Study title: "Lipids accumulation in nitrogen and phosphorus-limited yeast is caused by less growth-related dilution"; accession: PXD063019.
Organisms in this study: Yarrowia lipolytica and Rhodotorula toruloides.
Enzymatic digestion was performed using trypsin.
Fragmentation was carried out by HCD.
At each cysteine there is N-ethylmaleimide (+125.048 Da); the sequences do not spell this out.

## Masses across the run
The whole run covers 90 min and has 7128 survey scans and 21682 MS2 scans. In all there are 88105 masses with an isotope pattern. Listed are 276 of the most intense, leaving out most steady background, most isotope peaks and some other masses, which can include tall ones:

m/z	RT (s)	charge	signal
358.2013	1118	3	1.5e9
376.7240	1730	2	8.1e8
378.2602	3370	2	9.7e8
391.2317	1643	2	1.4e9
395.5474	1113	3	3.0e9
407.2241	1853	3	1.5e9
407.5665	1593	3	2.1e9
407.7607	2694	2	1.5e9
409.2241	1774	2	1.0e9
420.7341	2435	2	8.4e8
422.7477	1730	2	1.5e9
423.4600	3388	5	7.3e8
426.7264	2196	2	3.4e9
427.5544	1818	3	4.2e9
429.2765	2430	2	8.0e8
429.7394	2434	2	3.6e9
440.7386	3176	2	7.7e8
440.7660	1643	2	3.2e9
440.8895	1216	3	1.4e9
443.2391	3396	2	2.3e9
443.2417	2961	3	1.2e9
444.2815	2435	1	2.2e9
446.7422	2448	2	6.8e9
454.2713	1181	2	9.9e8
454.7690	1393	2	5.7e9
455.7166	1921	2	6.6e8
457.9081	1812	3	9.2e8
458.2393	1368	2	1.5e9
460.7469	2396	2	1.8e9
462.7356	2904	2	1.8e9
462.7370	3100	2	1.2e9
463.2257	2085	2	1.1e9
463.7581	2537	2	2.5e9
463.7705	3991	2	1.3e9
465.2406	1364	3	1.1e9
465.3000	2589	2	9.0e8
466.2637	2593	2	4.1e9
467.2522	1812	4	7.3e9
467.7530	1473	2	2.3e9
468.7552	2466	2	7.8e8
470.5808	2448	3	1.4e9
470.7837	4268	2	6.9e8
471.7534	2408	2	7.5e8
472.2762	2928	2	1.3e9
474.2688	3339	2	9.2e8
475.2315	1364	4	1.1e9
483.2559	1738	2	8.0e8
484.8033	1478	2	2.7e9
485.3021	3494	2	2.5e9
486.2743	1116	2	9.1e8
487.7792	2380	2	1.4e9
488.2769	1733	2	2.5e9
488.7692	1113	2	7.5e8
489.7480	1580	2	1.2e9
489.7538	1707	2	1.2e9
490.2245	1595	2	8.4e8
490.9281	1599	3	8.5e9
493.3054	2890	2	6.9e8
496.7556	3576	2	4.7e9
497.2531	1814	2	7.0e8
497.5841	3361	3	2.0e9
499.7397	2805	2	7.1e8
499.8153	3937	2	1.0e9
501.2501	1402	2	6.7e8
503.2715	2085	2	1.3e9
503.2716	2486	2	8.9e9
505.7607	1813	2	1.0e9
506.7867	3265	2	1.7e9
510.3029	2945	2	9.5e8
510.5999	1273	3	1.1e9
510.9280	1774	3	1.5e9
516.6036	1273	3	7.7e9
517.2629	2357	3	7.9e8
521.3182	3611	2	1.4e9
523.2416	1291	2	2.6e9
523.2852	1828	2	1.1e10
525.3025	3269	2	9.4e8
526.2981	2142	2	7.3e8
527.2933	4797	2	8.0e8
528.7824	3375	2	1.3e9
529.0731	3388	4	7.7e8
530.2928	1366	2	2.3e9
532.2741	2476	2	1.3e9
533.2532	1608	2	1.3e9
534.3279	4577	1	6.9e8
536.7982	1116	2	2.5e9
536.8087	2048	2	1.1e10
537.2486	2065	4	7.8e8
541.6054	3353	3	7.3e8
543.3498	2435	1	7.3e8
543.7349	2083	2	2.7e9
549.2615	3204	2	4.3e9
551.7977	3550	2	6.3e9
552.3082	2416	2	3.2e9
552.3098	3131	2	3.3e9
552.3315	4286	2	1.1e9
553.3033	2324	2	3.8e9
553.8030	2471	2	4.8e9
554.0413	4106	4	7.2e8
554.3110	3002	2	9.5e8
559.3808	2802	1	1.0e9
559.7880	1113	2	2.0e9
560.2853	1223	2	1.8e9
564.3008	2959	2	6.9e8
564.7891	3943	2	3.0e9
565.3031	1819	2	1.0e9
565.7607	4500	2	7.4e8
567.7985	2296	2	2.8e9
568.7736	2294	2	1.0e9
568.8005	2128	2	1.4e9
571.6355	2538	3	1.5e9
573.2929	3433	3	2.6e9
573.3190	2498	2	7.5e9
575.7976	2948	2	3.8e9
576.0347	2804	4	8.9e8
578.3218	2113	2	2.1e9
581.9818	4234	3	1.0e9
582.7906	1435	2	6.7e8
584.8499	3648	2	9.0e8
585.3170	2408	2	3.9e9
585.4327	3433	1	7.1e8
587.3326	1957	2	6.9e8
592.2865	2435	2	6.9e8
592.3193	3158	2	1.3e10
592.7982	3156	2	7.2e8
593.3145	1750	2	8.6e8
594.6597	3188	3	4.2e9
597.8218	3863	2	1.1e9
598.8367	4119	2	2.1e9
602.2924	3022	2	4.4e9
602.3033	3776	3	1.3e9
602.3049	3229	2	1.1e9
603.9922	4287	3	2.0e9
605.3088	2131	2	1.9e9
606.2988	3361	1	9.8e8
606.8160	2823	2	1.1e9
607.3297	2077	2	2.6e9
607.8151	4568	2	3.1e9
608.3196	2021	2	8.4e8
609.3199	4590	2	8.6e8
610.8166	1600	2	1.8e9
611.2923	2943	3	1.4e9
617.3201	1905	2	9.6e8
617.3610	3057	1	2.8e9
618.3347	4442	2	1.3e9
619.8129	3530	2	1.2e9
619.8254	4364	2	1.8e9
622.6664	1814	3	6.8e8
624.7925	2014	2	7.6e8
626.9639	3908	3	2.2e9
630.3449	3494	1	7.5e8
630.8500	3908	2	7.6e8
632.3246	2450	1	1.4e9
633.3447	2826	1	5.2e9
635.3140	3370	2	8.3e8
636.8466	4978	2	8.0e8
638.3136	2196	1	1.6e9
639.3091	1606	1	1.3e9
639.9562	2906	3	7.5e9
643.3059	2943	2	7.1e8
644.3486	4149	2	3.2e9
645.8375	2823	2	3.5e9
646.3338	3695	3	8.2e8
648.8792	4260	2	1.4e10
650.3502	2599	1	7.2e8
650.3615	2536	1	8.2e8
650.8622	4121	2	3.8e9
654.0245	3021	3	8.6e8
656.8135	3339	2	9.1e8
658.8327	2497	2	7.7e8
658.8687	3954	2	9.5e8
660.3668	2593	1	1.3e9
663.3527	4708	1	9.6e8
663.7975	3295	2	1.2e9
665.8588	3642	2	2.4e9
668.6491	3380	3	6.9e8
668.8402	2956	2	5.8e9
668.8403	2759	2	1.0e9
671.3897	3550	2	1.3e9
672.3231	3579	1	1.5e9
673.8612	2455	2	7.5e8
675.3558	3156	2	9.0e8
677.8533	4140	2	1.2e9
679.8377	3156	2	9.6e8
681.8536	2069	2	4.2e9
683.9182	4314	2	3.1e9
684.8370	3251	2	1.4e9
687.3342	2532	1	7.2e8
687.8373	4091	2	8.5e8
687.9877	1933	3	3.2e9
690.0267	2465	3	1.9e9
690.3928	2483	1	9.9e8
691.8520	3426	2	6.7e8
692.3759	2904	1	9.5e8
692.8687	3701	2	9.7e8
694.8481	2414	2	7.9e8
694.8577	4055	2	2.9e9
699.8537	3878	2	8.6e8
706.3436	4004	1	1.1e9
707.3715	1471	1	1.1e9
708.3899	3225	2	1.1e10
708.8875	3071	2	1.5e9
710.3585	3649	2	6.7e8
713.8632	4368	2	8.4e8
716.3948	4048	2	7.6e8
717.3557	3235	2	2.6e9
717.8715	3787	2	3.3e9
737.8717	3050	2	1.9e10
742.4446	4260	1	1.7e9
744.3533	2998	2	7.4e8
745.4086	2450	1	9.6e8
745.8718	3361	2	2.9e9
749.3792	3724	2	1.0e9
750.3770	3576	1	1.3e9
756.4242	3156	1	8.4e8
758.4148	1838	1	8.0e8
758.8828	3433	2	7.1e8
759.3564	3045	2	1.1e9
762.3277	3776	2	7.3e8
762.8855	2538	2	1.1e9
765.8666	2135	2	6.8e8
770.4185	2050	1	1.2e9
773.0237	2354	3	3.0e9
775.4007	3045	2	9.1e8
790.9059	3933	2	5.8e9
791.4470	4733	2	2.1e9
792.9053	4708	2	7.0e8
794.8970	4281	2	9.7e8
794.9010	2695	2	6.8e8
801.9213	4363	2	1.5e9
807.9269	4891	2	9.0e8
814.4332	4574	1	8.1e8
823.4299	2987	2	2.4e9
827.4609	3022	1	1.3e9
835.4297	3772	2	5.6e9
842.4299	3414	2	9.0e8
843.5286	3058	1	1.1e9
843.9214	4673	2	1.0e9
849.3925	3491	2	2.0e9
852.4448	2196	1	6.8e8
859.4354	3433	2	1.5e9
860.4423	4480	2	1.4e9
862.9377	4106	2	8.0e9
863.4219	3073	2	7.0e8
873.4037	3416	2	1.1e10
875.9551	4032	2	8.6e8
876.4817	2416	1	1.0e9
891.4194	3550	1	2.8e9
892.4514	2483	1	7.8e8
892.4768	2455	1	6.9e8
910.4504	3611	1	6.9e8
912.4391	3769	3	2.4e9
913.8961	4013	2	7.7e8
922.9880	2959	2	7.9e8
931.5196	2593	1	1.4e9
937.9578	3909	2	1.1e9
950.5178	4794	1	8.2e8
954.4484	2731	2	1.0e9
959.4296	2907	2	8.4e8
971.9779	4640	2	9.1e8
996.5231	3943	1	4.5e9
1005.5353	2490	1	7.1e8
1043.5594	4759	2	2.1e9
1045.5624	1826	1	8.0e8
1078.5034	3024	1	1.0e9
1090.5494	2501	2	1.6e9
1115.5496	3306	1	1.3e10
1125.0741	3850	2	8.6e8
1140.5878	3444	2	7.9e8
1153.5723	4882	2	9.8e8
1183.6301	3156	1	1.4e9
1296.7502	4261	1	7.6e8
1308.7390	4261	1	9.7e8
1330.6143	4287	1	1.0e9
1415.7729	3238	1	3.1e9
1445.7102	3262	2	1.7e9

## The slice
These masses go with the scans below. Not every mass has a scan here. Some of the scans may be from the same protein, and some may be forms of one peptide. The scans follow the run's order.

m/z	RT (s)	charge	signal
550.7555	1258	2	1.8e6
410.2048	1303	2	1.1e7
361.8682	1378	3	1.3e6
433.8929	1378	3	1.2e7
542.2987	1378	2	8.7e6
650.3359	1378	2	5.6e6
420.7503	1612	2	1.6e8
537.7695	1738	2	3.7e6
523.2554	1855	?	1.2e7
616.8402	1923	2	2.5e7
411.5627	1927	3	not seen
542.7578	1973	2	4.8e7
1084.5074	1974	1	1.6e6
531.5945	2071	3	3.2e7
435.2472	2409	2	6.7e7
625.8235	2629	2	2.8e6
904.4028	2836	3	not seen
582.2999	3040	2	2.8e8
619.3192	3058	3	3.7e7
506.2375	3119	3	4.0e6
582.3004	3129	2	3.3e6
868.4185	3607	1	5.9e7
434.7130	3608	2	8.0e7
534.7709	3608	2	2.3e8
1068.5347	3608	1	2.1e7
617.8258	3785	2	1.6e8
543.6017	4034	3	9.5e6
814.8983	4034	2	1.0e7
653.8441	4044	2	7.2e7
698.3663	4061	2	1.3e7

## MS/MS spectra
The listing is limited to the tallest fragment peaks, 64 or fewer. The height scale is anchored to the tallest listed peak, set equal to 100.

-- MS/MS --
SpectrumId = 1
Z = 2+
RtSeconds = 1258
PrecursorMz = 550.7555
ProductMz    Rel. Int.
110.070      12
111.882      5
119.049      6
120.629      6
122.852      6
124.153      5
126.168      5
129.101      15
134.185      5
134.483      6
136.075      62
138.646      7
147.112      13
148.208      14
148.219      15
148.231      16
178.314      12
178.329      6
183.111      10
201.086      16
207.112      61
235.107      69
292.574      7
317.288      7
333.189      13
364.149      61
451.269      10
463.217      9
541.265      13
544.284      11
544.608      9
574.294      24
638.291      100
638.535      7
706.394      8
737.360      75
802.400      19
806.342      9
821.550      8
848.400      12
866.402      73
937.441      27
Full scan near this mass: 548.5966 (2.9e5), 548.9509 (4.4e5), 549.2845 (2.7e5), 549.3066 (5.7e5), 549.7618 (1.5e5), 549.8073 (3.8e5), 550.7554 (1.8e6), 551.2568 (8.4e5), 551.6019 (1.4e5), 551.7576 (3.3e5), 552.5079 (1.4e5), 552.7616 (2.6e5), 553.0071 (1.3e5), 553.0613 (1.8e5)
Putative IDs:
1) YAEVSAM[Oxidation]TGR - 99%
Source protein: RHTO0S07e02080g1_1 (RHTO0S_07e02080g, A0A061AYK2)
Ions assigned:
136.075 → imm Y
201.086 → internal-AE
207.112 → a2
235.107 → b2
333.189 → y3
364.149 → b3
463.217 → b4
574.294 → y6-CH4SO
638.291 → y6
737.360 → y7
802.400 → y8-CH4SO
848.400 → y8-H2O
866.402 → y8
937.441 → y9

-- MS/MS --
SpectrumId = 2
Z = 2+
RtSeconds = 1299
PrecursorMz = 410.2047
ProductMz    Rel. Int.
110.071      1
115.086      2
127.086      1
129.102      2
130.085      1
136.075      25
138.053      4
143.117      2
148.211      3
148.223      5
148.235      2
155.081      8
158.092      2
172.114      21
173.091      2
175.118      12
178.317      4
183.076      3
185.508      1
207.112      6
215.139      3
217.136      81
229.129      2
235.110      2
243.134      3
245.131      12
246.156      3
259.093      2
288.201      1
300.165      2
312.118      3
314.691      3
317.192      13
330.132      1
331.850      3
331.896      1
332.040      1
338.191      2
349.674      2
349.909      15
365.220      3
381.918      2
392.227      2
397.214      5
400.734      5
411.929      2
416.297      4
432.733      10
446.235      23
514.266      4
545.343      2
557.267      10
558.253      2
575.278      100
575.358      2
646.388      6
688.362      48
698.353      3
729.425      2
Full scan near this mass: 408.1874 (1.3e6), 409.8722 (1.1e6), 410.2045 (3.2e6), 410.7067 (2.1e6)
Putative IDs:
1) MLEEAAR - 98%
Source protein: Smarcc1 protein (FGENESH: predicted gene_6.185, A0A0K3CFQ6)
Ions assigned:
158.092 → y1-NH3
175.118 → y1
215.139 → internal-LE-CO
217.136 → a2
229.129 → y2-NH3
243.134 → internal-LE
245.131 → b2
246.156 → y2
259.093 → internal-EE
300.165 → y3-NH3
317.192 → y3
446.235 → y4
557.267 → y5-H2O
558.253 → y5-NH3
575.278 → y5
688.362 → y6

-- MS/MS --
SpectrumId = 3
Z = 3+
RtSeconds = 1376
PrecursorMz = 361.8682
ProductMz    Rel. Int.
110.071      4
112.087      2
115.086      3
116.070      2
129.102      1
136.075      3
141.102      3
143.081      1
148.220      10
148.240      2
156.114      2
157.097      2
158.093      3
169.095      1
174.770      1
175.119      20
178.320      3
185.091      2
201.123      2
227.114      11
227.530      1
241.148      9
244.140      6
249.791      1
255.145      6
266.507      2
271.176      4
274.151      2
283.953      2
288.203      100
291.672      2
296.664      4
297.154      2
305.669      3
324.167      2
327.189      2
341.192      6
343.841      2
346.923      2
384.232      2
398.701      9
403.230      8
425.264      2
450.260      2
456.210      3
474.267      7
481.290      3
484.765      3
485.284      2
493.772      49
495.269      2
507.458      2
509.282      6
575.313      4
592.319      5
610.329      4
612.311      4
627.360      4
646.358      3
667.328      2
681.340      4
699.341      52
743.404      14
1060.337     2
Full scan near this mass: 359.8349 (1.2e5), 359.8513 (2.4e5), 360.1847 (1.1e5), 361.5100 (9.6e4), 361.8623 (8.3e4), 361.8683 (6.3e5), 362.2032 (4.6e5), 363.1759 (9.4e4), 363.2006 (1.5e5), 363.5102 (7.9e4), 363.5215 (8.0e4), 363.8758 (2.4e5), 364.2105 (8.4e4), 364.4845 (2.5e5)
Putative IDs:
1) PSRPATADIR - 99%
Source protein: Smarcc1 protein (FGENESH: predicted gene_6.185, A0A0K3CFQ6)
Ions assigned:
112.087 → imm R-NH3
141.102 → internal-PA-CO
157.097 → a2
158.093 → y1-NH3
169.095 → internal-PA
175.119 → y1
185.091 → b2
244.140 → internal-SR
255.145 → b5^2
271.176 → y2-NH3
288.203 → y2
296.664 → b6-H2O^2
297.154 → b6-NH3^2
305.669 → b6^2
324.167 → b3-NH3
341.192 → b3
398.701 → b8^2
403.230 → y3
450.260 → y8^2
456.210 → internal-PATAD
474.267 → y4
481.290 → a5
484.765 → y9-H2O^2
493.772 → y9^2
509.282 → b5
575.313 → y5
592.319 → b6-H2O
610.329 → b6
646.358 → y6
743.404 → y7

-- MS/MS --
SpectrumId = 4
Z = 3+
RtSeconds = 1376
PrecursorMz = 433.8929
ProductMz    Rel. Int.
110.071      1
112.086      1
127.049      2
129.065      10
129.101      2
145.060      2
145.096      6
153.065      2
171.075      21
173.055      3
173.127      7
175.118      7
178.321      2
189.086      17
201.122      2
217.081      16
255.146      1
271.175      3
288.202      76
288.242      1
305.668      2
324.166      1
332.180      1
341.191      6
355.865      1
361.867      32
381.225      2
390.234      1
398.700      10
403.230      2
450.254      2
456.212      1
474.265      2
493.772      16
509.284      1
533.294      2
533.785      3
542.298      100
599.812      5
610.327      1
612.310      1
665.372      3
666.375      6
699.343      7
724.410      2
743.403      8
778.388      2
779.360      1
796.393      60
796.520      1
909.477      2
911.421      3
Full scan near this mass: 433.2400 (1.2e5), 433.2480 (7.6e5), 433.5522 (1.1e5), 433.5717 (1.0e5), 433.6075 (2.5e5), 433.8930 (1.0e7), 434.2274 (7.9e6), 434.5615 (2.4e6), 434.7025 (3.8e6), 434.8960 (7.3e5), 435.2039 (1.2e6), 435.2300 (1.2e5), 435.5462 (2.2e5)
Relative to scan 3, the neutral mass is about 216.07 Da heavier. The two peak together, so the shorter may have broken off the longer in the ion source. The peaks in common include that scan's y1, y2, y3, y4, y7, y8^2 and y9^2.
Putative IDs:
1) TDPSRPATADIR - 99%
Source protein: Smarcc1 protein (FGENESH: predicted gene_6.185, A0A0K3CFQ6)
Ions assigned:
112.086 → imm R-NH3
175.118 → y1
189.086 → a2
217.081 → b2
271.175 → y2-NH3
288.202 → y2
341.191 → internal-PSR
361.867 → y10^3
403.230 → y3
450.254 → y8^2
474.265 → y4
493.772 → y9^2
509.284 → internal-PSRPA
533.294 → y10-H2O^2
533.785 → y10-NH3^2
542.298 → y10^2
599.812 → y11^2
610.327 → internal-PSRPAT
743.403 → y7

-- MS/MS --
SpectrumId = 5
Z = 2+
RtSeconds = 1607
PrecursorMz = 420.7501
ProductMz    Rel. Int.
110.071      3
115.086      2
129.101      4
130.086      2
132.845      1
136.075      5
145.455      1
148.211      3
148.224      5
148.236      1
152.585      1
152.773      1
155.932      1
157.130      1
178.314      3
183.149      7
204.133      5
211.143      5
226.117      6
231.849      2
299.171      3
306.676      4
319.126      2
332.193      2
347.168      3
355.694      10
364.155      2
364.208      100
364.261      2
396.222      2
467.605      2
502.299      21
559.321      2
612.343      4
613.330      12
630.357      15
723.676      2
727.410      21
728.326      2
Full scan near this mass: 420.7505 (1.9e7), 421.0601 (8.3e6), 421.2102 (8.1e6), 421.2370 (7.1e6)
Putative IDs:
1) LPQGLQGK - 99%
Source protein: Uncharacterized protein (FGENESH: predicted gene_2.264, A0A0K3C6C7)
Ions assigned:
129.101 → y1-H2O
130.086 → y1-NH3
183.149 → a2
204.133 → y2
211.143 → b2
226.117 → internal-PQ
299.171 → internal-QGL
332.193 → y3
355.694 → y7-NH3^2
364.208 → y7^2
396.222 → b4
502.299 → y5
613.330 → y6-NH3
630.357 → y6
727.410 → y7

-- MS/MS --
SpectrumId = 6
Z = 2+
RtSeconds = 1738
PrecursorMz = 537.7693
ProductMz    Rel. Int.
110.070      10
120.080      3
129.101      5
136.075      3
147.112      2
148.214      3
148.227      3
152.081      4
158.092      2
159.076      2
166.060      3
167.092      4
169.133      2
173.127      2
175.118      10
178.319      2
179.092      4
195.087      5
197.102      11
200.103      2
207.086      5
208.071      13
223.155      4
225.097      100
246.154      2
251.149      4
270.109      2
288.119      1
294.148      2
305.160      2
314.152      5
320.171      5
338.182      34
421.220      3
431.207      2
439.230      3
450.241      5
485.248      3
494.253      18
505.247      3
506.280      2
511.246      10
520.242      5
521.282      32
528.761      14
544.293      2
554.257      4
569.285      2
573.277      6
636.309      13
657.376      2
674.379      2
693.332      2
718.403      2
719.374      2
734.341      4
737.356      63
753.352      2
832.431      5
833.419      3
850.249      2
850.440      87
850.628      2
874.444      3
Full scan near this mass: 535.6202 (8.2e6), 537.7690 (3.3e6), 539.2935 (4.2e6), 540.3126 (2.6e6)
Putative IDs:
1) SHLTDAGAFR - 99%
Source protein: AMP deaminase (FGENESH: predicted gene_16.110, A0A0K3CQE8)
Ions assigned:
110.070 → imm H
120.080 → imm F
158.092 → y1-NH3
175.118 → y1
197.102 → a2
200.103 → internal-AGA
207.086 → b2-H2O
223.155 → internal-HL-CO
225.097 → b2
251.149 → internal-HL
270.109 → internal-TDA-H2O
288.119 → internal-TDA
305.160 → y2-NH3
320.171 → b3-H2O
338.182 → b3
421.220 → b4-H2O
439.230 → b4
450.241 → y4
485.248 → y9-H2O^2
494.253 → y9^2
521.282 → y5
528.761 → precursor-H2O^2
554.257 → b5
636.309 → y6
737.356 → y7
753.352 → b8
832.431 → y8-H2O
833.419 → y8-NH3
850.440 → y8

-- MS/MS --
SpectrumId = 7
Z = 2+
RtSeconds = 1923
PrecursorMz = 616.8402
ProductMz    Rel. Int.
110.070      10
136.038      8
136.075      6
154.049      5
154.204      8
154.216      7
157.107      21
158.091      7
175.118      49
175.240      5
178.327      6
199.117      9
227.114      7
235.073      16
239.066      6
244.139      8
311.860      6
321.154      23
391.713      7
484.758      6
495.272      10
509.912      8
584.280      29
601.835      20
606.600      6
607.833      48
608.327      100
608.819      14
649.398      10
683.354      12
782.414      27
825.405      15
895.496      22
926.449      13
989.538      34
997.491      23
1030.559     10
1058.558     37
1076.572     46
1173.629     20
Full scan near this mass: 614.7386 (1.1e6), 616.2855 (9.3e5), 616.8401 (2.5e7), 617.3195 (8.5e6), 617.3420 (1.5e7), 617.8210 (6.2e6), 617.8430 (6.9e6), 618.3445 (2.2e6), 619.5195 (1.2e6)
Putative IDs:
1) RSPNEVVIYR - 99%
Source protein: AMP deaminase (FGENESH: predicted gene_16.110, A0A0K3CQE8)
Ions assigned:
136.075 → imm Y
157.107 → y1-H2O
158.091 → y1-NH3
175.118 → y1
227.114 → b2-NH3
244.139 → b2
321.154 → y2-NH3
391.713 → b7^2
495.272 → y8^2
584.280 → b5
607.833 → precursor-H2O^2
608.327 → precursor-NH3^2
649.398 → y5
683.354 → b6
782.414 → b7
895.496 → b8
989.538 → y8
1030.559 → a9
1058.558 → b9
1076.572 → y9

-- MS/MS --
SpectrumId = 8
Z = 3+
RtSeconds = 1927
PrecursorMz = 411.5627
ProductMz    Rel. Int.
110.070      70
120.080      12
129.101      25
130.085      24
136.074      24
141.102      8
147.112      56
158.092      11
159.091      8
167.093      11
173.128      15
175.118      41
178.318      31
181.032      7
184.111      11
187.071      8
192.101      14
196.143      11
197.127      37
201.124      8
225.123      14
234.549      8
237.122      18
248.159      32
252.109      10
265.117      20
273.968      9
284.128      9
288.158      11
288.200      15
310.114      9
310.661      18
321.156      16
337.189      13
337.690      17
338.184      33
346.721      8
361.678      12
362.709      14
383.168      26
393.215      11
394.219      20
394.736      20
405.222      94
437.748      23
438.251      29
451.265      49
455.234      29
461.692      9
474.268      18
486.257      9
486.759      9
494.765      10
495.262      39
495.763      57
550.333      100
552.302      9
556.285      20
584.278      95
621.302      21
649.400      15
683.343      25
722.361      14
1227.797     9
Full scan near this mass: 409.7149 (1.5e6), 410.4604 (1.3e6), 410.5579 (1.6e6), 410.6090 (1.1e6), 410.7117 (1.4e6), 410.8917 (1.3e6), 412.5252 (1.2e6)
Same neutral mass as scan 7, in a different charge state and at about the same time. The peaks in common include that scan's b5, b6, y1 and y5.
Putative IDs:
1) RSPNEVVIYR - 99%
Source protein: AMP deaminase (FGENESH: predicted gene_16.110, A0A0K3CQE8)
Ions assigned:
136.074 → imm Y
158.092 → y1-NH3
175.118 → y1
284.128 → b5-NH3^2
321.156 → y2-NH3
338.184 → y2
451.265 → y3
455.234 → b4
486.759 → y8-NH3^2
550.333 → y4
556.285 → a5
584.278 → b5
649.400 → y5
683.343 → b6

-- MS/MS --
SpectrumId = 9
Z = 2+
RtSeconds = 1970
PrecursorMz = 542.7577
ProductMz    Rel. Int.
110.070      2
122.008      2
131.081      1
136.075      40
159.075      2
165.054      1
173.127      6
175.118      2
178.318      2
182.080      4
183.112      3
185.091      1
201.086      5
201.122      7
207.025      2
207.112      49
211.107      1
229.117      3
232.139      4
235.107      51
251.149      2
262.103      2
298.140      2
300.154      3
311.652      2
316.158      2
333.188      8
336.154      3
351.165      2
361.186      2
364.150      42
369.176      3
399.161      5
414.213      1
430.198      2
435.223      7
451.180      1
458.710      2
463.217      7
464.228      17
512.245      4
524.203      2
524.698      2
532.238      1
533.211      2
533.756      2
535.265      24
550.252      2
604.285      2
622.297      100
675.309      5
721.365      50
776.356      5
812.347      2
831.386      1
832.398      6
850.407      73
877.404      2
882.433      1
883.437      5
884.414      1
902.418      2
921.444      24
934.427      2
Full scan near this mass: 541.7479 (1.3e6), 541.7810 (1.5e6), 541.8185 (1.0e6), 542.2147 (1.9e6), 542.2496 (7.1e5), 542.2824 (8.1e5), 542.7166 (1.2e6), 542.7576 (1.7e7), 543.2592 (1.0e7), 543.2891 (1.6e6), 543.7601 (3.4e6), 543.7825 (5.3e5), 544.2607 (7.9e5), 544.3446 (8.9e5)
Compared with scan 1, this peptide measures about 16.00 Da lighter. Shared peaks include scan 1's b2, b3, b4 and y3. Shifted by that mass: that scan's y6 to 622.297, y7 to 721.365, y8 to 850.407, y9 to 921.444.
Putative IDs:
1) YAEVSAMTGR - 99%
Source protein: RHTO0S07e02080g1_1 (RHTO0S_07e02080g, A0A061AYK2)
Ions assigned:
131.081 → internal-SA-CO
136.075 → imm Y
159.075 → internal-SA
175.118 → y1
201.086 → internal-AE
201.122 → internal-EV-CO
207.112 → a2
211.107 → internal-EV-H2O
229.117 → internal-EV
232.139 → y2
235.107 → b2
300.154 → internal-AEV
311.652 → y6^2
316.158 → y3-NH3
333.188 → y3
336.154 → a3
361.186 → y7^2
364.150 → b3
435.223 → a4
463.217 → b4
464.228 → y4
532.238 → b5-H2O
533.756 → precursor-H2O^2
535.265 → y5
550.252 → b5
604.285 → y6-H2O
622.297 → y6
721.365 → y7
832.398 → y8-H2O
850.407 → y8
921.444 → y9

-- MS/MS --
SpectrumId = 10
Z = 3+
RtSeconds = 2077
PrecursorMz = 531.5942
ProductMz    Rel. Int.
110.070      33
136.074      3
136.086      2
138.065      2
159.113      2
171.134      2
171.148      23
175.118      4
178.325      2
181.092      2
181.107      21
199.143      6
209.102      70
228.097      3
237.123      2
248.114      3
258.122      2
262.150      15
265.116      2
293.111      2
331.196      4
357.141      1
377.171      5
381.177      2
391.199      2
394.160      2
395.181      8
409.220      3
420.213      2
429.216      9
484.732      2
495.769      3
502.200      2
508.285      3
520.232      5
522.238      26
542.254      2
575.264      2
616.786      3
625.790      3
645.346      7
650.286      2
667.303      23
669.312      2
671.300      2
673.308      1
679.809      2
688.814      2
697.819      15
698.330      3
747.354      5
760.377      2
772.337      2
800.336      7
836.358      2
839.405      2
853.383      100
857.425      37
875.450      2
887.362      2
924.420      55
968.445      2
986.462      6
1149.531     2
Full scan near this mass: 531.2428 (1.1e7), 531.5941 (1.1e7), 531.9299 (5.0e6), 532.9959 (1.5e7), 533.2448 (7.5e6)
Putative IDs:
1) VVGSTYEPN[Deamidated]HVAYR - 99%
Source protein: Uncharacterized protein (FGENESH: predicted gene_2.264, A0A0K3C6C7)
Ions assigned:
110.070 → imm H
136.074 → imm Y
171.148 → a2
175.118 → y1
199.143 → b2
394.160 → internal-TYE
409.220 → y3
429.216 → y7^2
484.732 → y8-H2O^2
508.285 → y4
575.264 → y9^2
616.786 → y10-H2O^2
625.790 → y10^2
645.346 → y5
669.312 → y11^2
688.814 → y12-H2O^2
697.819 → y12^2
747.354 → y13^2
760.377 → y6
857.425 → y7
968.445 → y8-H2O
986.462 → y8
1149.531 → y9

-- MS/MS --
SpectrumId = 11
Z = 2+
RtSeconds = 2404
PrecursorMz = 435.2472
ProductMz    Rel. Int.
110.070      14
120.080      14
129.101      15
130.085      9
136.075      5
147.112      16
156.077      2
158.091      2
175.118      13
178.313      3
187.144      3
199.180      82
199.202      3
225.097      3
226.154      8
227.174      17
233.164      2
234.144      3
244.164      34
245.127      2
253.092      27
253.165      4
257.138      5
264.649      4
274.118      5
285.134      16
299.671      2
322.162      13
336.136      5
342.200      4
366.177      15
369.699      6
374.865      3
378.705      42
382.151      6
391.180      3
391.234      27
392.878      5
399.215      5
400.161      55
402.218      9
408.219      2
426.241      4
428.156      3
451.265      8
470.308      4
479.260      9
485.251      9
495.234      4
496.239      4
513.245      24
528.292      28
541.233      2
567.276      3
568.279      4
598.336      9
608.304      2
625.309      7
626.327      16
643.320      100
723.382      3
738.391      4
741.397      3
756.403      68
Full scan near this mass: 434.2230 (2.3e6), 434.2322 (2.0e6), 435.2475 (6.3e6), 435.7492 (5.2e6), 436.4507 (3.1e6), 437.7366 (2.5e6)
Putative IDs:
1) LLDHFPK - 99%
Source protein: ATP-dependent RNA helicase (AAT19DRAFT_9022, A0A2T0AIY2)
Ions assigned:
110.070 → imm H
120.080 → imm F
129.101 → y1-H2O
130.085 → y1-NH3
147.112 → y1
199.180 → a2
225.097 → internal-DH-CO
226.154 → y2-H2O
227.174 → b2
244.164 → y2
245.127 → internal-FP
253.092 → internal-DH
257.138 → internal-HF-CO
264.649 → y4^2
285.134 → internal-HF
322.162 → y5^2
342.200 → b3
366.177 → internal-LDH
369.699 → y6-H2O^2
378.705 → y6^2
391.234 → y3
400.161 → internal-DHF
426.241 → precursor-H2O^2
451.265 → a4
479.260 → b4
513.245 → internal-LDHF
528.292 → y4
598.336 → a5
625.309 → y5-H2O
626.327 → b5
643.320 → y5
723.382 → b6
738.391 → y6-H2O
756.403 → y6

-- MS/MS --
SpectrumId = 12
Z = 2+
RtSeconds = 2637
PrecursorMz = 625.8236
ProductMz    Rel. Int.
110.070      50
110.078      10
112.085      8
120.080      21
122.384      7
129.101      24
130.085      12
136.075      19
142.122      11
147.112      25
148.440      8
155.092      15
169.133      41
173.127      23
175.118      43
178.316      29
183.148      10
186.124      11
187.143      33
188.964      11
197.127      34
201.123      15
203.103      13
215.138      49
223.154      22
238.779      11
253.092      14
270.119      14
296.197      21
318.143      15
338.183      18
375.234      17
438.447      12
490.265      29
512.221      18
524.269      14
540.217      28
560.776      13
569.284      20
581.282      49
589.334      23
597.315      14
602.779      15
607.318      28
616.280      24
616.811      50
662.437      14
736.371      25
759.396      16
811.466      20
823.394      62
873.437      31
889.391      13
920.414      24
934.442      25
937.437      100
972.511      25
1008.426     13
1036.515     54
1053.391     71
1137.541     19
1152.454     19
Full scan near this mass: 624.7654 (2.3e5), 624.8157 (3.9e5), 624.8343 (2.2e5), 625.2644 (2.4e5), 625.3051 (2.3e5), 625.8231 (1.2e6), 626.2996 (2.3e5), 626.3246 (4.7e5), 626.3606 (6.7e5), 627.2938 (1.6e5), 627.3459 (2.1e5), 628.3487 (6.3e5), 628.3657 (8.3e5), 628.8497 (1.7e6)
Putative IDs:
1) LTVNSM[Oxidation]VDSLR - 99%
Source protein: histidine kinase (FGENESH: predicted gene_12.203, A0A0K3CNB3)
Ions assigned:
112.085 → imm R-NH3
173.127 → internal-TV-CO
175.118 → y1
187.143 → a2
197.127 → b2-H2O
201.123 → internal-TV
215.138 → b2
296.197 → b3-H2O
375.234 → y3
490.265 → y4
560.776 → y10-NH3^2
569.284 → y10^2
589.334 → y5
616.811 → precursor-H2O^2
736.371 → y6
759.396 → y7-CH4SO
823.394 → y7
873.437 → y8-CH4SO
920.414 → y8-NH3
937.437 → y8
972.511 → y9-CH4SO
1036.515 → y9
1137.541 → y10

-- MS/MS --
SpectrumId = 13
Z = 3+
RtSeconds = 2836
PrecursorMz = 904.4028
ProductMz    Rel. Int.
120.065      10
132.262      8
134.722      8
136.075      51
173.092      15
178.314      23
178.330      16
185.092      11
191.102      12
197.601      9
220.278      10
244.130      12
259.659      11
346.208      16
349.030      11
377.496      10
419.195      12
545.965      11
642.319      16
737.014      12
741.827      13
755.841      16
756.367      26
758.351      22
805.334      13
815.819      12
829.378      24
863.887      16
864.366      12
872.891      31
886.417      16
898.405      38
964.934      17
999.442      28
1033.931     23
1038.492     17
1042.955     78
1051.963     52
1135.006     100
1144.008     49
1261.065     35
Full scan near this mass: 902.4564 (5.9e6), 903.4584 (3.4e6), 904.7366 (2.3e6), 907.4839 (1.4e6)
Putative IDs:
1) QRLEDNPANYDGHFSPSSSPSYAAT - 90%
Source protein: AMP deaminase (FGENESH: predicted gene_16.110, A0A0K3CQE8)
Ions assigned:
120.065 → y1
136.075 → imm Y
173.092 → y2-H2O
185.092 → internal-SP
191.102 → y2
244.130 → y3-H2O
419.195 → internal-FSPS
642.319 → b5
755.841 → b13^2
756.367 → b6
829.378 → b14^2
863.887 → b15-H2O^2
864.366 → b15-NH3^2
872.891 → b15^2
898.405 → precursor-H2O^3
964.934 → b17^2
999.442 → b18-H2O^2
1038.492 → b9
1042.955 → b19-H2O^2
1051.963 → b19^2
1135.006 → b21-H2O^2
1144.008 → b21^2
1261.065 → b23^2

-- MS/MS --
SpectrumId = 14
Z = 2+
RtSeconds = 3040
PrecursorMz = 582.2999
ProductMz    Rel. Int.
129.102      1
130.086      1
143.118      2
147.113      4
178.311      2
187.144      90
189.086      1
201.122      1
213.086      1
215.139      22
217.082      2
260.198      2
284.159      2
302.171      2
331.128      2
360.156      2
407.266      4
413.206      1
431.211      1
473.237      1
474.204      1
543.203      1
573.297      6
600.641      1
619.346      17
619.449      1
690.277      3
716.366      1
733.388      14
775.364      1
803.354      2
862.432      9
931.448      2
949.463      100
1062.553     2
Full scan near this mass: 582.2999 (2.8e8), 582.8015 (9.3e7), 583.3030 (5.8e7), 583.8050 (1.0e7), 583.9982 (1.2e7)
Putative IDs:
1) TLSENPDFLK - 99%
Source protein: Uncharacterized protein (FGENESH: predicted gene_2.264, A0A0K3C6C7)
Ions assigned:
129.102 → y1-H2O
130.086 → y1-NH3
147.113 → y1
187.144 → a2
189.086 → internal-SE-CO
201.122 → internal-LS
213.086 → internal-PD
215.139 → b2
217.082 → internal-SE
260.198 → y2
284.159 → b3-H2O
302.171 → b3
331.128 → internal-SEN
360.156 → internal-PDF
407.266 → y3
413.206 → b4-H2O
431.211 → b4
473.237 → internal-PDFL
573.297 → precursor-H2O^2
619.346 → y5
716.366 → y6-NH3
733.388 → y6
862.432 → y7
931.448 → y8-H2O
949.463 → y8
1062.553 → y9

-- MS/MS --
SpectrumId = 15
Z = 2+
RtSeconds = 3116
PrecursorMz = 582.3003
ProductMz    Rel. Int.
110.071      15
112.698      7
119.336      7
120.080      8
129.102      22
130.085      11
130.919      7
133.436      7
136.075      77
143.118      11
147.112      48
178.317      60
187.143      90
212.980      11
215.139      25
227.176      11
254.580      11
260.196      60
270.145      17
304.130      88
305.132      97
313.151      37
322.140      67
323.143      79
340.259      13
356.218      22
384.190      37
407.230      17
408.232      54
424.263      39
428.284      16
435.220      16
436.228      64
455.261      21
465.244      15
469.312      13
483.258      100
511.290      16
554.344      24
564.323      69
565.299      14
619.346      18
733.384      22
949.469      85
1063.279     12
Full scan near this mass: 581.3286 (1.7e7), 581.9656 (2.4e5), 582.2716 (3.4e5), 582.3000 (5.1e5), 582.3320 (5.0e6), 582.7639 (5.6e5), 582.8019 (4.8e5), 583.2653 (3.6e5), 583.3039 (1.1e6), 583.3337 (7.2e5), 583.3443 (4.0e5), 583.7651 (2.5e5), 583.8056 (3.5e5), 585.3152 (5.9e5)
Same precursor as scan 14. Shared peaks include that scan's b2, y1, y2, y5, y6 and y8.
Putative IDs:
1) TLSENPDFLK - 99%
Source protein: Uncharacterized protein (FGENESH: predicted gene_2.264, A0A0K3C6C7)
Ions assigned:
120.080 → imm F
129.102 → y1-H2O
130.085 → y1-NH3
147.112 → y1
187.143 → a2
215.139 → b2
260.196 → y2
619.346 → y5
733.384 → y6
949.469 → y8

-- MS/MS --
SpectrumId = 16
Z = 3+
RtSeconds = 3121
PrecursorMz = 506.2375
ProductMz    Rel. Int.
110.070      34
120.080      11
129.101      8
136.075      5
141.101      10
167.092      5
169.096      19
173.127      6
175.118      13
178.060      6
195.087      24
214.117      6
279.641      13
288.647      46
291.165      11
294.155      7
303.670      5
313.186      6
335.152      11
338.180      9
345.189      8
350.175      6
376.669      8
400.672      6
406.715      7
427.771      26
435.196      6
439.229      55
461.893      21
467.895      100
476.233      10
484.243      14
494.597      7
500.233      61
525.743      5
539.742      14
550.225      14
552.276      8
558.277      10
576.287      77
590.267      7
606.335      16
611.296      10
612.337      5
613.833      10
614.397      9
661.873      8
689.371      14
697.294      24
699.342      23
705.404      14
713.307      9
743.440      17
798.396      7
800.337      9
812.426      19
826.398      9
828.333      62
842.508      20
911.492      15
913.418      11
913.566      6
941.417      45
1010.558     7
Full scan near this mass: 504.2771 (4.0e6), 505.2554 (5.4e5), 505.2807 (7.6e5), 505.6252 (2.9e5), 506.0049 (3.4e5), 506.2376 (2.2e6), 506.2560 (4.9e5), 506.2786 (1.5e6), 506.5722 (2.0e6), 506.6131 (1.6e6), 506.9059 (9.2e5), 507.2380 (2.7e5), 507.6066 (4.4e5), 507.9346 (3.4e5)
Putative IDs:
1) DYRDFMIHTYR - 99%
Source protein: Smarcc1 protein (FGENESH: predicted gene_6.185, A0A0K3CFQ6)
Ions assigned:
110.070 → imm H
120.080 → imm F
136.075 → imm Y
175.118 → y1
279.641 → y4-H2O^2
288.647 → y4^2
338.180 → y2
345.189 → y5^2
435.196 → b3
439.229 → y3
467.895 → y10^3
484.243 → y7^2
500.233 → precursor-H2O^3
539.742 → b8^2
550.225 → b4
558.277 → y4-H2O
576.287 → y4
590.267 → b9^2
611.296 → y9-NH3^2
689.371 → y5
697.294 → b5
800.337 → a6
828.333 → b6
913.418 → a7
941.417 → b7
Likely also present: GHVNVVVIGHVDSGK, 3+, precursor 506.28. Ions: b2 195.087, y3 291.165, b3 294.155, b6 606.335, y7 699.342, b7 705.404, y8 812.426, y9 911.492, y10 1010.558

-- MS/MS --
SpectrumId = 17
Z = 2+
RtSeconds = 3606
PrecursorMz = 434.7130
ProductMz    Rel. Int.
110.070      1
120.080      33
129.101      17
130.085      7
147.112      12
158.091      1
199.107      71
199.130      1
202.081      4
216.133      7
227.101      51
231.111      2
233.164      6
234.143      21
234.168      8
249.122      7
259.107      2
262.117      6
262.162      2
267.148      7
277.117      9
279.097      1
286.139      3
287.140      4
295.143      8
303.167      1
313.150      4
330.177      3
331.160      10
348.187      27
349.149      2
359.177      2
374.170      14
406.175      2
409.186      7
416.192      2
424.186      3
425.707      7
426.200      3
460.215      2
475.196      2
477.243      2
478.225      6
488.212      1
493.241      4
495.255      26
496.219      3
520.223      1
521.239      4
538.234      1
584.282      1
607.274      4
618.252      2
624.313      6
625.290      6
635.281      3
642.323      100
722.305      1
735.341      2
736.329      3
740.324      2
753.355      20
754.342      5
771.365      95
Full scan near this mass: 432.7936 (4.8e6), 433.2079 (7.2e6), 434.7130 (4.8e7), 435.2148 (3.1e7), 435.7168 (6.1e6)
Putative IDs:
1) PEFFNSK - 99%
Source protein: Smarcc1 protein (FGENESH: predicted gene_6.185, A0A0K3CFQ6)
Ions assigned:
120.080 → imm F
129.101 → y1-H2O
130.085 → y1-NH3
147.112 → y1
199.107 → a2
202.081 → internal-NS
216.133 → y2-H2O
227.101 → b2
234.143 → y2
249.122 → internal-EF-CO
259.107 → internal-EF-H2O
262.117 → internal-FN
267.148 → internal-FF-CO
277.117 → internal-EF
295.143 → internal-FF
313.150 → y5-NH3^2
330.177 → y3-H2O
331.160 → y3-NH3
348.187 → y3
349.149 → internal-FNS
374.170 → b3
406.175 → internal-EFF-H2O
409.186 → internal-FFN
424.186 → internal-EFF
425.707 → precursor-H2O^2
426.200 → precursor-NH3^2
477.243 → y4-H2O
478.225 → y4-NH3
493.241 → a4
495.255 → y4
496.219 → internal-FFNS
521.239 → b4
618.252 → b5-NH3
624.313 → y5-H2O
625.290 → y5-NH3
635.281 → b5
642.323 → y5
722.305 → b6
753.355 → y6-H2O
754.342 → y6-NH3
771.365 → y6

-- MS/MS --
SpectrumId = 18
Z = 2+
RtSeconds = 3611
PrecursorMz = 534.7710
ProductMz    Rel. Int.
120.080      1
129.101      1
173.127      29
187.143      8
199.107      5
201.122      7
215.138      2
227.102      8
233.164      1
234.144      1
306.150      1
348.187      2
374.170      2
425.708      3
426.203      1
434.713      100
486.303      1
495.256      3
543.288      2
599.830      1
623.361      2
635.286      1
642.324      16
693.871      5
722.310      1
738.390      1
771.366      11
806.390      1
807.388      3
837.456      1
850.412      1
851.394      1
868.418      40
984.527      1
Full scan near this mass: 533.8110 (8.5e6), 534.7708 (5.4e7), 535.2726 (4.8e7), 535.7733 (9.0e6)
Against scan 17, the neutral mass is about 200.12 Da heavier. The two peak together, so the shorter may have broken off the longer in the ion source. Shared peaks include that scan's y2, y3, y4, y5 and y6.
Putative IDs:
1) SLPEFFNSK - 99%
Source protein: Smarcc1 protein (FGENESH: predicted gene_6.185, A0A0K3CFQ6)
Ions assigned:
120.080 → imm F
129.101 → y1-H2O
173.127 → a2
199.107 → internal-PE-CO
201.122 → b2
227.102 → internal-PE
234.144 → y2
348.187 → y3
374.170 → internal-PEF
425.708 → y7-H2O^2
426.203 → y7-NH3^2
434.713 → y7^2
495.256 → y4
635.286 → internal-PEFFN
642.324 → y5
722.310 → internal-PEFFNS
771.366 → y6
850.412 → y7-H2O
851.394 → y7-NH3
868.418 → y7
Likely also present: TLSTITFVDHPTIR, 3+, precursor 534.29. Ions: b2 215.138, y4 486.303, y5 623.361, y6 738.390, y7 837.456, y8 984.527

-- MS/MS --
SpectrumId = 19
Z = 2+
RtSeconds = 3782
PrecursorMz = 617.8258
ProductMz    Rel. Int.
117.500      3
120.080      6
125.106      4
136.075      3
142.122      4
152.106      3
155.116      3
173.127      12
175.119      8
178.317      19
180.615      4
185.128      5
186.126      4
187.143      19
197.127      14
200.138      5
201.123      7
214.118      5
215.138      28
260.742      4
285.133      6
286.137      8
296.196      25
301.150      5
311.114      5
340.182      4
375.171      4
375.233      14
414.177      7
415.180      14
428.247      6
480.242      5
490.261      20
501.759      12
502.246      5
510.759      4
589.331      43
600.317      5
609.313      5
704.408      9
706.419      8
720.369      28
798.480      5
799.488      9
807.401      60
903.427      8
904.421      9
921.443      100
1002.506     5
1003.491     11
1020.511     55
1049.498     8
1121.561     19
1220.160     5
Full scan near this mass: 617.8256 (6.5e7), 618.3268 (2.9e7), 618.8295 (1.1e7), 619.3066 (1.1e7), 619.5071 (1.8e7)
Relative to scan 12, this peptide measures about 16.00 Da lighter. Recurring here: that scan's b2, y1, y3, y4 and y5. Moved by the same mass: scan 12's y6 to 720.369, y7 to 807.401, y8 to 921.443, y9 to 1020.511, y10 to 1121.561.
Putative IDs:
1) LTVNSMVDSLR - 99%
Source protein: histidine kinase (FGENESH: predicted gene_12.203, A0A0K3CNB3)
Ions assigned:
173.127 → internal-TV-CO
175.119 → y1
187.143 → a2
197.127 → b2-H2O
201.123 → internal-TV
214.118 → internal-VN
215.138 → b2
296.196 → b3-H2O
301.150 → internal-VNS
375.233 → y3
428.247 → b4
490.261 → y4
501.759 → y9-H2O^2
502.246 → y9-NH3^2
510.759 → y9^2
589.331 → y5
609.313 → precursor-NH3^2
720.369 → y6
807.401 → y7
903.427 → y8-H2O
904.421 → y8-NH3
921.443 → y8
1002.506 → y9-H2O
1003.491 → y9-NH3
1020.511 → y9
1121.561 → y10

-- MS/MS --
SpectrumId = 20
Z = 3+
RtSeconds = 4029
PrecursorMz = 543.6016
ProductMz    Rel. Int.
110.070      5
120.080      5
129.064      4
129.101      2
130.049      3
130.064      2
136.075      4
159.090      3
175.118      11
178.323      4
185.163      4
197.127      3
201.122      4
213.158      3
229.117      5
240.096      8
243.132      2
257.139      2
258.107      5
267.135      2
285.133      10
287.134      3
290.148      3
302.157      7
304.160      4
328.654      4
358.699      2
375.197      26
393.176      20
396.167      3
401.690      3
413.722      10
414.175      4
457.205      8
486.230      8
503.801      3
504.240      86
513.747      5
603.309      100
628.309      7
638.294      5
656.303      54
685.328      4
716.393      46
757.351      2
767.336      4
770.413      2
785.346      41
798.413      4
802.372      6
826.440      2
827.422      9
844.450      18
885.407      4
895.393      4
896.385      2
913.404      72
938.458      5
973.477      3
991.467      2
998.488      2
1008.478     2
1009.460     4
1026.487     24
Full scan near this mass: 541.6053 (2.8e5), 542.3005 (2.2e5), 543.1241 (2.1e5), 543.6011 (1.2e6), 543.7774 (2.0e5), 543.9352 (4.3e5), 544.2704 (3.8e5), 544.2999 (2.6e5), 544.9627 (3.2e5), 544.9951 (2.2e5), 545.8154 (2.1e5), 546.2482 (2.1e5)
Putative IDs:
1) HFEELEQLVEAER - 99%
Source protein: Smarcc1 protein (FGENESH: predicted gene_6.185, A0A0K3CFQ6)
Ions assigned:
110.070 → imm H
120.080 → imm F
175.118 → y1
185.163 → internal-LV-CO
201.122 → internal-VE-CO
213.158 → internal-LV
229.117 → internal-VE
240.096 → internal-EQ-H2O
243.132 → internal-EL
257.139 → a2
258.107 → internal-EQ
285.133 → b2
287.134 → y2-NH3
302.157 → y5^2
304.160 → y2
328.654 → b5^2
358.699 → y6^2
375.197 → y3
393.176 → b6^2
396.167 → b3-H2O
413.722 → y7-H2O^2
414.175 → b3
457.205 → b7^2
486.230 → y4-H2O
504.240 → y4
513.747 → b8^2
603.309 → y5
628.309 → a5
638.294 → b5-H2O
656.303 → b5
716.393 → y6
757.351 → a6
767.336 → b6-H2O
785.346 → b6
826.440 → y7-H2O
827.422 → y7-NH3
844.450 → y7
885.407 → a7
895.393 → b7-H2O
913.404 → b7
998.488 → a8
1008.478 → b8-H2O
1009.460 → b8-NH3
1026.487 → b8

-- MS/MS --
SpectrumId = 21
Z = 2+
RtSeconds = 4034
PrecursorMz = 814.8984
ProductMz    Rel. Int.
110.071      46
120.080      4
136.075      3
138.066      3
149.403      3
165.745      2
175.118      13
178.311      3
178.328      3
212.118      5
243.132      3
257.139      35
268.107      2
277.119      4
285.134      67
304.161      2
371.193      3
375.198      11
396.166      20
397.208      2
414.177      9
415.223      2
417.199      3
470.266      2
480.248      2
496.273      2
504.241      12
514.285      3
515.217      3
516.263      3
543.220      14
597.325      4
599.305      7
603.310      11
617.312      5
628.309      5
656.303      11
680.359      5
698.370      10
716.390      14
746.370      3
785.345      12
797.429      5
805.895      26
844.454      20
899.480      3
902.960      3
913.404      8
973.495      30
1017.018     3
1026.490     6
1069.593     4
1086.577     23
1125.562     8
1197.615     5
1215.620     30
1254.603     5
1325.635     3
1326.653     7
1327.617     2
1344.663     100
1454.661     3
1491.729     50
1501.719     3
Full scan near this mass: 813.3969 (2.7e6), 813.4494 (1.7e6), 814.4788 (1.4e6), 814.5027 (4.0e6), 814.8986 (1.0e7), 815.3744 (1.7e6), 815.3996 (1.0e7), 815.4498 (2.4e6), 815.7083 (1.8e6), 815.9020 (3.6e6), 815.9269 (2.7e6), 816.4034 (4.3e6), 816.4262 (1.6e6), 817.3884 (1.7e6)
The same neutral mass as scan 20, in a different charge state and at about the same time. Recurring here: that scan's b8, y1, y2, y3, y4, y5, y6 and y7.
Putative IDs:
1) HFEELEQLVEAER - 99%
Source protein: Smarcc1 protein (FGENESH: predicted gene_6.185, A0A0K3CFQ6)
Ions assigned:
110.071 → imm H
120.080 → imm F
175.118 → y1
243.132 → internal-EL
257.139 → a2
277.119 → internal-FE
285.134 → b2
304.161 → y2
371.193 → internal-LEQ
375.198 → y3
396.166 → b3-H2O
414.177 → b3
504.241 → y4
543.220 → b4
599.305 → y10-H2O^2
603.310 → y5
628.309 → a5
656.303 → b5
716.390 → y6
746.370 → y12^2
785.345 → b6
805.895 → precursor-H2O^2
844.454 → y7
913.404 → b7
973.495 → y8
1026.490 → b8
1086.577 → y9
1125.562 → b9
1197.615 → y10-H2O
1215.620 → y10
1254.603 → b10
1325.635 → b11
1326.653 → y11-H2O
1344.663 → y11
1491.729 → y12

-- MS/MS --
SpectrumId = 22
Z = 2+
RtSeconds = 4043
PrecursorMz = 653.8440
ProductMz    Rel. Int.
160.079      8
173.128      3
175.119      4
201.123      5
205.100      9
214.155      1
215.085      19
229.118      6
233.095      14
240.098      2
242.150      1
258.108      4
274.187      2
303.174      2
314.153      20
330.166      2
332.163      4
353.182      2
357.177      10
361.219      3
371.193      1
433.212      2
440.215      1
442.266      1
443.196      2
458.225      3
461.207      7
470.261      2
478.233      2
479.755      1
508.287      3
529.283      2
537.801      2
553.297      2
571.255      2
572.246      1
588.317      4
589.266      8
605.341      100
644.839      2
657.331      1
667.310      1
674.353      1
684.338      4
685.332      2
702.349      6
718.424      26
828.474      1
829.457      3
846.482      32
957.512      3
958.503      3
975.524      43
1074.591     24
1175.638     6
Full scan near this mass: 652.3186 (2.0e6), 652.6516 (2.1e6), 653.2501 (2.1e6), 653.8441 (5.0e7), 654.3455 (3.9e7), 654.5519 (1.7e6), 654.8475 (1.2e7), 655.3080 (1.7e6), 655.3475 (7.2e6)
Putative IDs:
1) MTVEQIPFSVR - 99%
Source protein: histidine kinase (FGENESH: predicted gene_12.203, A0A0K3CNB3)
Ions assigned:
173.128 → internal-TV-CO
175.119 → y1
201.123 → internal-TV
205.100 → a2
214.155 → internal-QI-CO
215.085 → b2-H2O
229.118 → internal-VE
233.095 → b2
240.098 → internal-EQ-H2O
242.150 → internal-QI
258.108 → internal-EQ
274.187 → y2
303.174 → y5^2
314.153 → b3-H2O
330.166 → internal-TVE
332.163 → b3
353.182 → internal-EQI-H2O
357.177 → internal-VEQ
361.219 → y3
371.193 → internal-EQI
433.212 → a4
443.196 → b4-H2O
458.225 → internal-TVEQ
461.207 → b4
470.261 → internal-VEQI
479.755 → y8-NH3^2
508.287 → y4
529.283 → y9-NH3^2
537.801 → y9^2
571.255 → b5-H2O
589.266 → b5
605.341 → y5
644.839 → precursor-H2O^2
674.353 → a6
684.338 → b6-H2O
702.349 → b6
718.424 → y6
828.474 → y7-H2O
829.457 → y7-NH3
846.482 → y7
957.512 → y8-H2O
958.503 → y8-NH3
975.524 → y8
1074.591 → y9
1175.638 → y10

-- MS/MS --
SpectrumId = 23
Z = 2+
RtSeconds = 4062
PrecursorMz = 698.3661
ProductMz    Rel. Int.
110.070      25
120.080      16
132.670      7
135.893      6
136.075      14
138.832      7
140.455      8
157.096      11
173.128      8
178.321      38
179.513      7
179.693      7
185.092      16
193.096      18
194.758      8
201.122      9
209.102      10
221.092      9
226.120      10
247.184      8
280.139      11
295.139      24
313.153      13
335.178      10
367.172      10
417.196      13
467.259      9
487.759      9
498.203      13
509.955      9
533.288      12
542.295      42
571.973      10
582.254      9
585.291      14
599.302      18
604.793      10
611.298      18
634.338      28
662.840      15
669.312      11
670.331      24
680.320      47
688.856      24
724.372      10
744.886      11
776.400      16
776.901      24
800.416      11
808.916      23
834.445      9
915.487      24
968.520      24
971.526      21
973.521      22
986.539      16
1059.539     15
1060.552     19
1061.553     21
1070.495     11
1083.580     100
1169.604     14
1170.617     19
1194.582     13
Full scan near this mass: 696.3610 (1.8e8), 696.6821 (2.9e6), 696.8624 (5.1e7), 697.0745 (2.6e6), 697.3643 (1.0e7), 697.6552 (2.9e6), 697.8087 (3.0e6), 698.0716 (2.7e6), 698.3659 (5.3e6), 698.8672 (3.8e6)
Putative IDs:
1) AGPSPATSIFLTHP - 99%
Source protein: histidine kinase (FGENESH: predicted gene_12.203, A0A0K3CNB3)
Ions assigned:
110.070 → imm H
120.080 → imm F
226.120 → b3
295.139 → b4-H2O
313.153 → b4
467.259 → y4
533.288 → y10-H2O^2
542.295 → y10^2
634.338 → y12^2
662.840 → y13^2
669.312 → b8
915.487 → y8
968.520 → y9-H2O
986.539 → y9
1083.580 → y10
1170.617 → y11

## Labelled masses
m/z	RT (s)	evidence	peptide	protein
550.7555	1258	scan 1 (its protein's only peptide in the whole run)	YAEVSAM[Oxidation]TGR	RHTO0S07e02080g1_1 (A0A061AYK2) (rests on one peptide)
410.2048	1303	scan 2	MLEEAAR	Smarcc1 protein (A0A0K3CFQ6)
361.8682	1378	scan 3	PSRPATADIR	Smarcc1 protein (A0A0K3CFQ6)
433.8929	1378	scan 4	TDPSRPATADIR	Smarcc1 protein (A0A0K3CFQ6)
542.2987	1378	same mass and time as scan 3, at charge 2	PSRPATADIR	Smarcc1 protein (A0A0K3CFQ6)
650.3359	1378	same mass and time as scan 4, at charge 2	TDPSRPATADIR	Smarcc1 protein (A0A0K3CFQ6)
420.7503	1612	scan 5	LPQGLQGK	Uncharacterized protein (A0A0K3C6C7)
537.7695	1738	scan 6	SHLTDAGAFR	AMP deaminase (A0A0K3CQE8)
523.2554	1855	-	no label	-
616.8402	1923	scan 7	RSPNEVVIYR	AMP deaminase (A0A0K3CQE8)
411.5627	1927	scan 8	RSPNEVVIYR	AMP deaminase (A0A0K3CQE8)
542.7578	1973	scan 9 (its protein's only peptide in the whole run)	YAEVSAMTGR	RHTO0S07e02080g1_1 (A0A061AYK2) (rests on one peptide)
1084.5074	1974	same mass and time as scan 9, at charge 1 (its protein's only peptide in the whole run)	YAEVSAMTGR	RHTO0S07e02080g1_1 (A0A061AYK2) (rests on one peptide)
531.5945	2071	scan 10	VVGSTYEPN[Deamidated]HVAYR	Uncharacterized protein (A0A0K3C6C7)
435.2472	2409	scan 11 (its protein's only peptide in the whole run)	LLDHFPK	ATP-dependent RNA helicase (A0A2T0AIY2) (rests on one peptide)
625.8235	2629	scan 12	LTVNSM[Oxidation]VDSLR	histidine kinase (A0A0K3CNB3)
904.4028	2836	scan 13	QRLEDNPANYDGHFSPSSSPSYAAT	AMP deaminase (A0A0K3CQE8)
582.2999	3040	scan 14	TLSENPDFLK	Uncharacterized protein (A0A0K3C6C7)
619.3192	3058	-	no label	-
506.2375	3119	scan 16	DYRDFMIHTYR	Smarcc1 protein (A0A0K3CFQ6)
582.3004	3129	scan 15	TLSENPDFLK	Uncharacterized protein (A0A0K3C6C7)
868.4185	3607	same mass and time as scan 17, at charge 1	PEFFNSK	Smarcc1 protein (A0A0K3CFQ6)
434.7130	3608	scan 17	PEFFNSK	Smarcc1 protein (A0A0K3CFQ6)
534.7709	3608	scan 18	SLPEFFNSK	Smarcc1 protein (A0A0K3CFQ6)
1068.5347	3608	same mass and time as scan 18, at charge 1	SLPEFFNSK	Smarcc1 protein (A0A0K3CFQ6)
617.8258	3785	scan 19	LTVNSMVDSLR	histidine kinase (A0A0K3CNB3)
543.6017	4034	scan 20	HFEELEQLVEAER	Smarcc1 protein (A0A0K3CFQ6)
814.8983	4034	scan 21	HFEELEQLVEAER	Smarcc1 protein (A0A0K3CFQ6)
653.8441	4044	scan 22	MTVEQIPFSVR	histidine kinase (A0A0K3CNB3)
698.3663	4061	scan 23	AGPSPATSIFLTHP	histidine kinase (A0A0K3CNB3)

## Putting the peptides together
- Scans 2, 3, 4, 16, 17, 18, 20 and 21: 7 peptides of Smarcc1 protein (FGENESH: predicted gene_6.185, A0A0K3CFQ6). These scans cover residues 123-131, 142-152, 245-256, 554-566 and 586-592 of its 643 residues.
- Scans 5, 10, 14 and 15: 3 peptides of Uncharacterized protein (FGENESH: predicted gene_2.264, A0A0K3C6C7). These scans cover residues 99-108, 168-181 and 192-199 of its 220 residues.
- Scans 6, 7, 8 and 13: 3 peptides of AMP deaminase (FGENESH: predicted gene_16.110, A0A0K3CQE8). These scans cover residues 47-56, 237-261 and 447-456 of its 934 residues.
- Scans 12, 19, 22 and 23: 3 peptides of histidine kinase (FGENESH: predicted gene_12.203, A0A0K3CNB3). These scans cover residues 574-584, 854-864 and 1288-1301 of its 1301 residues.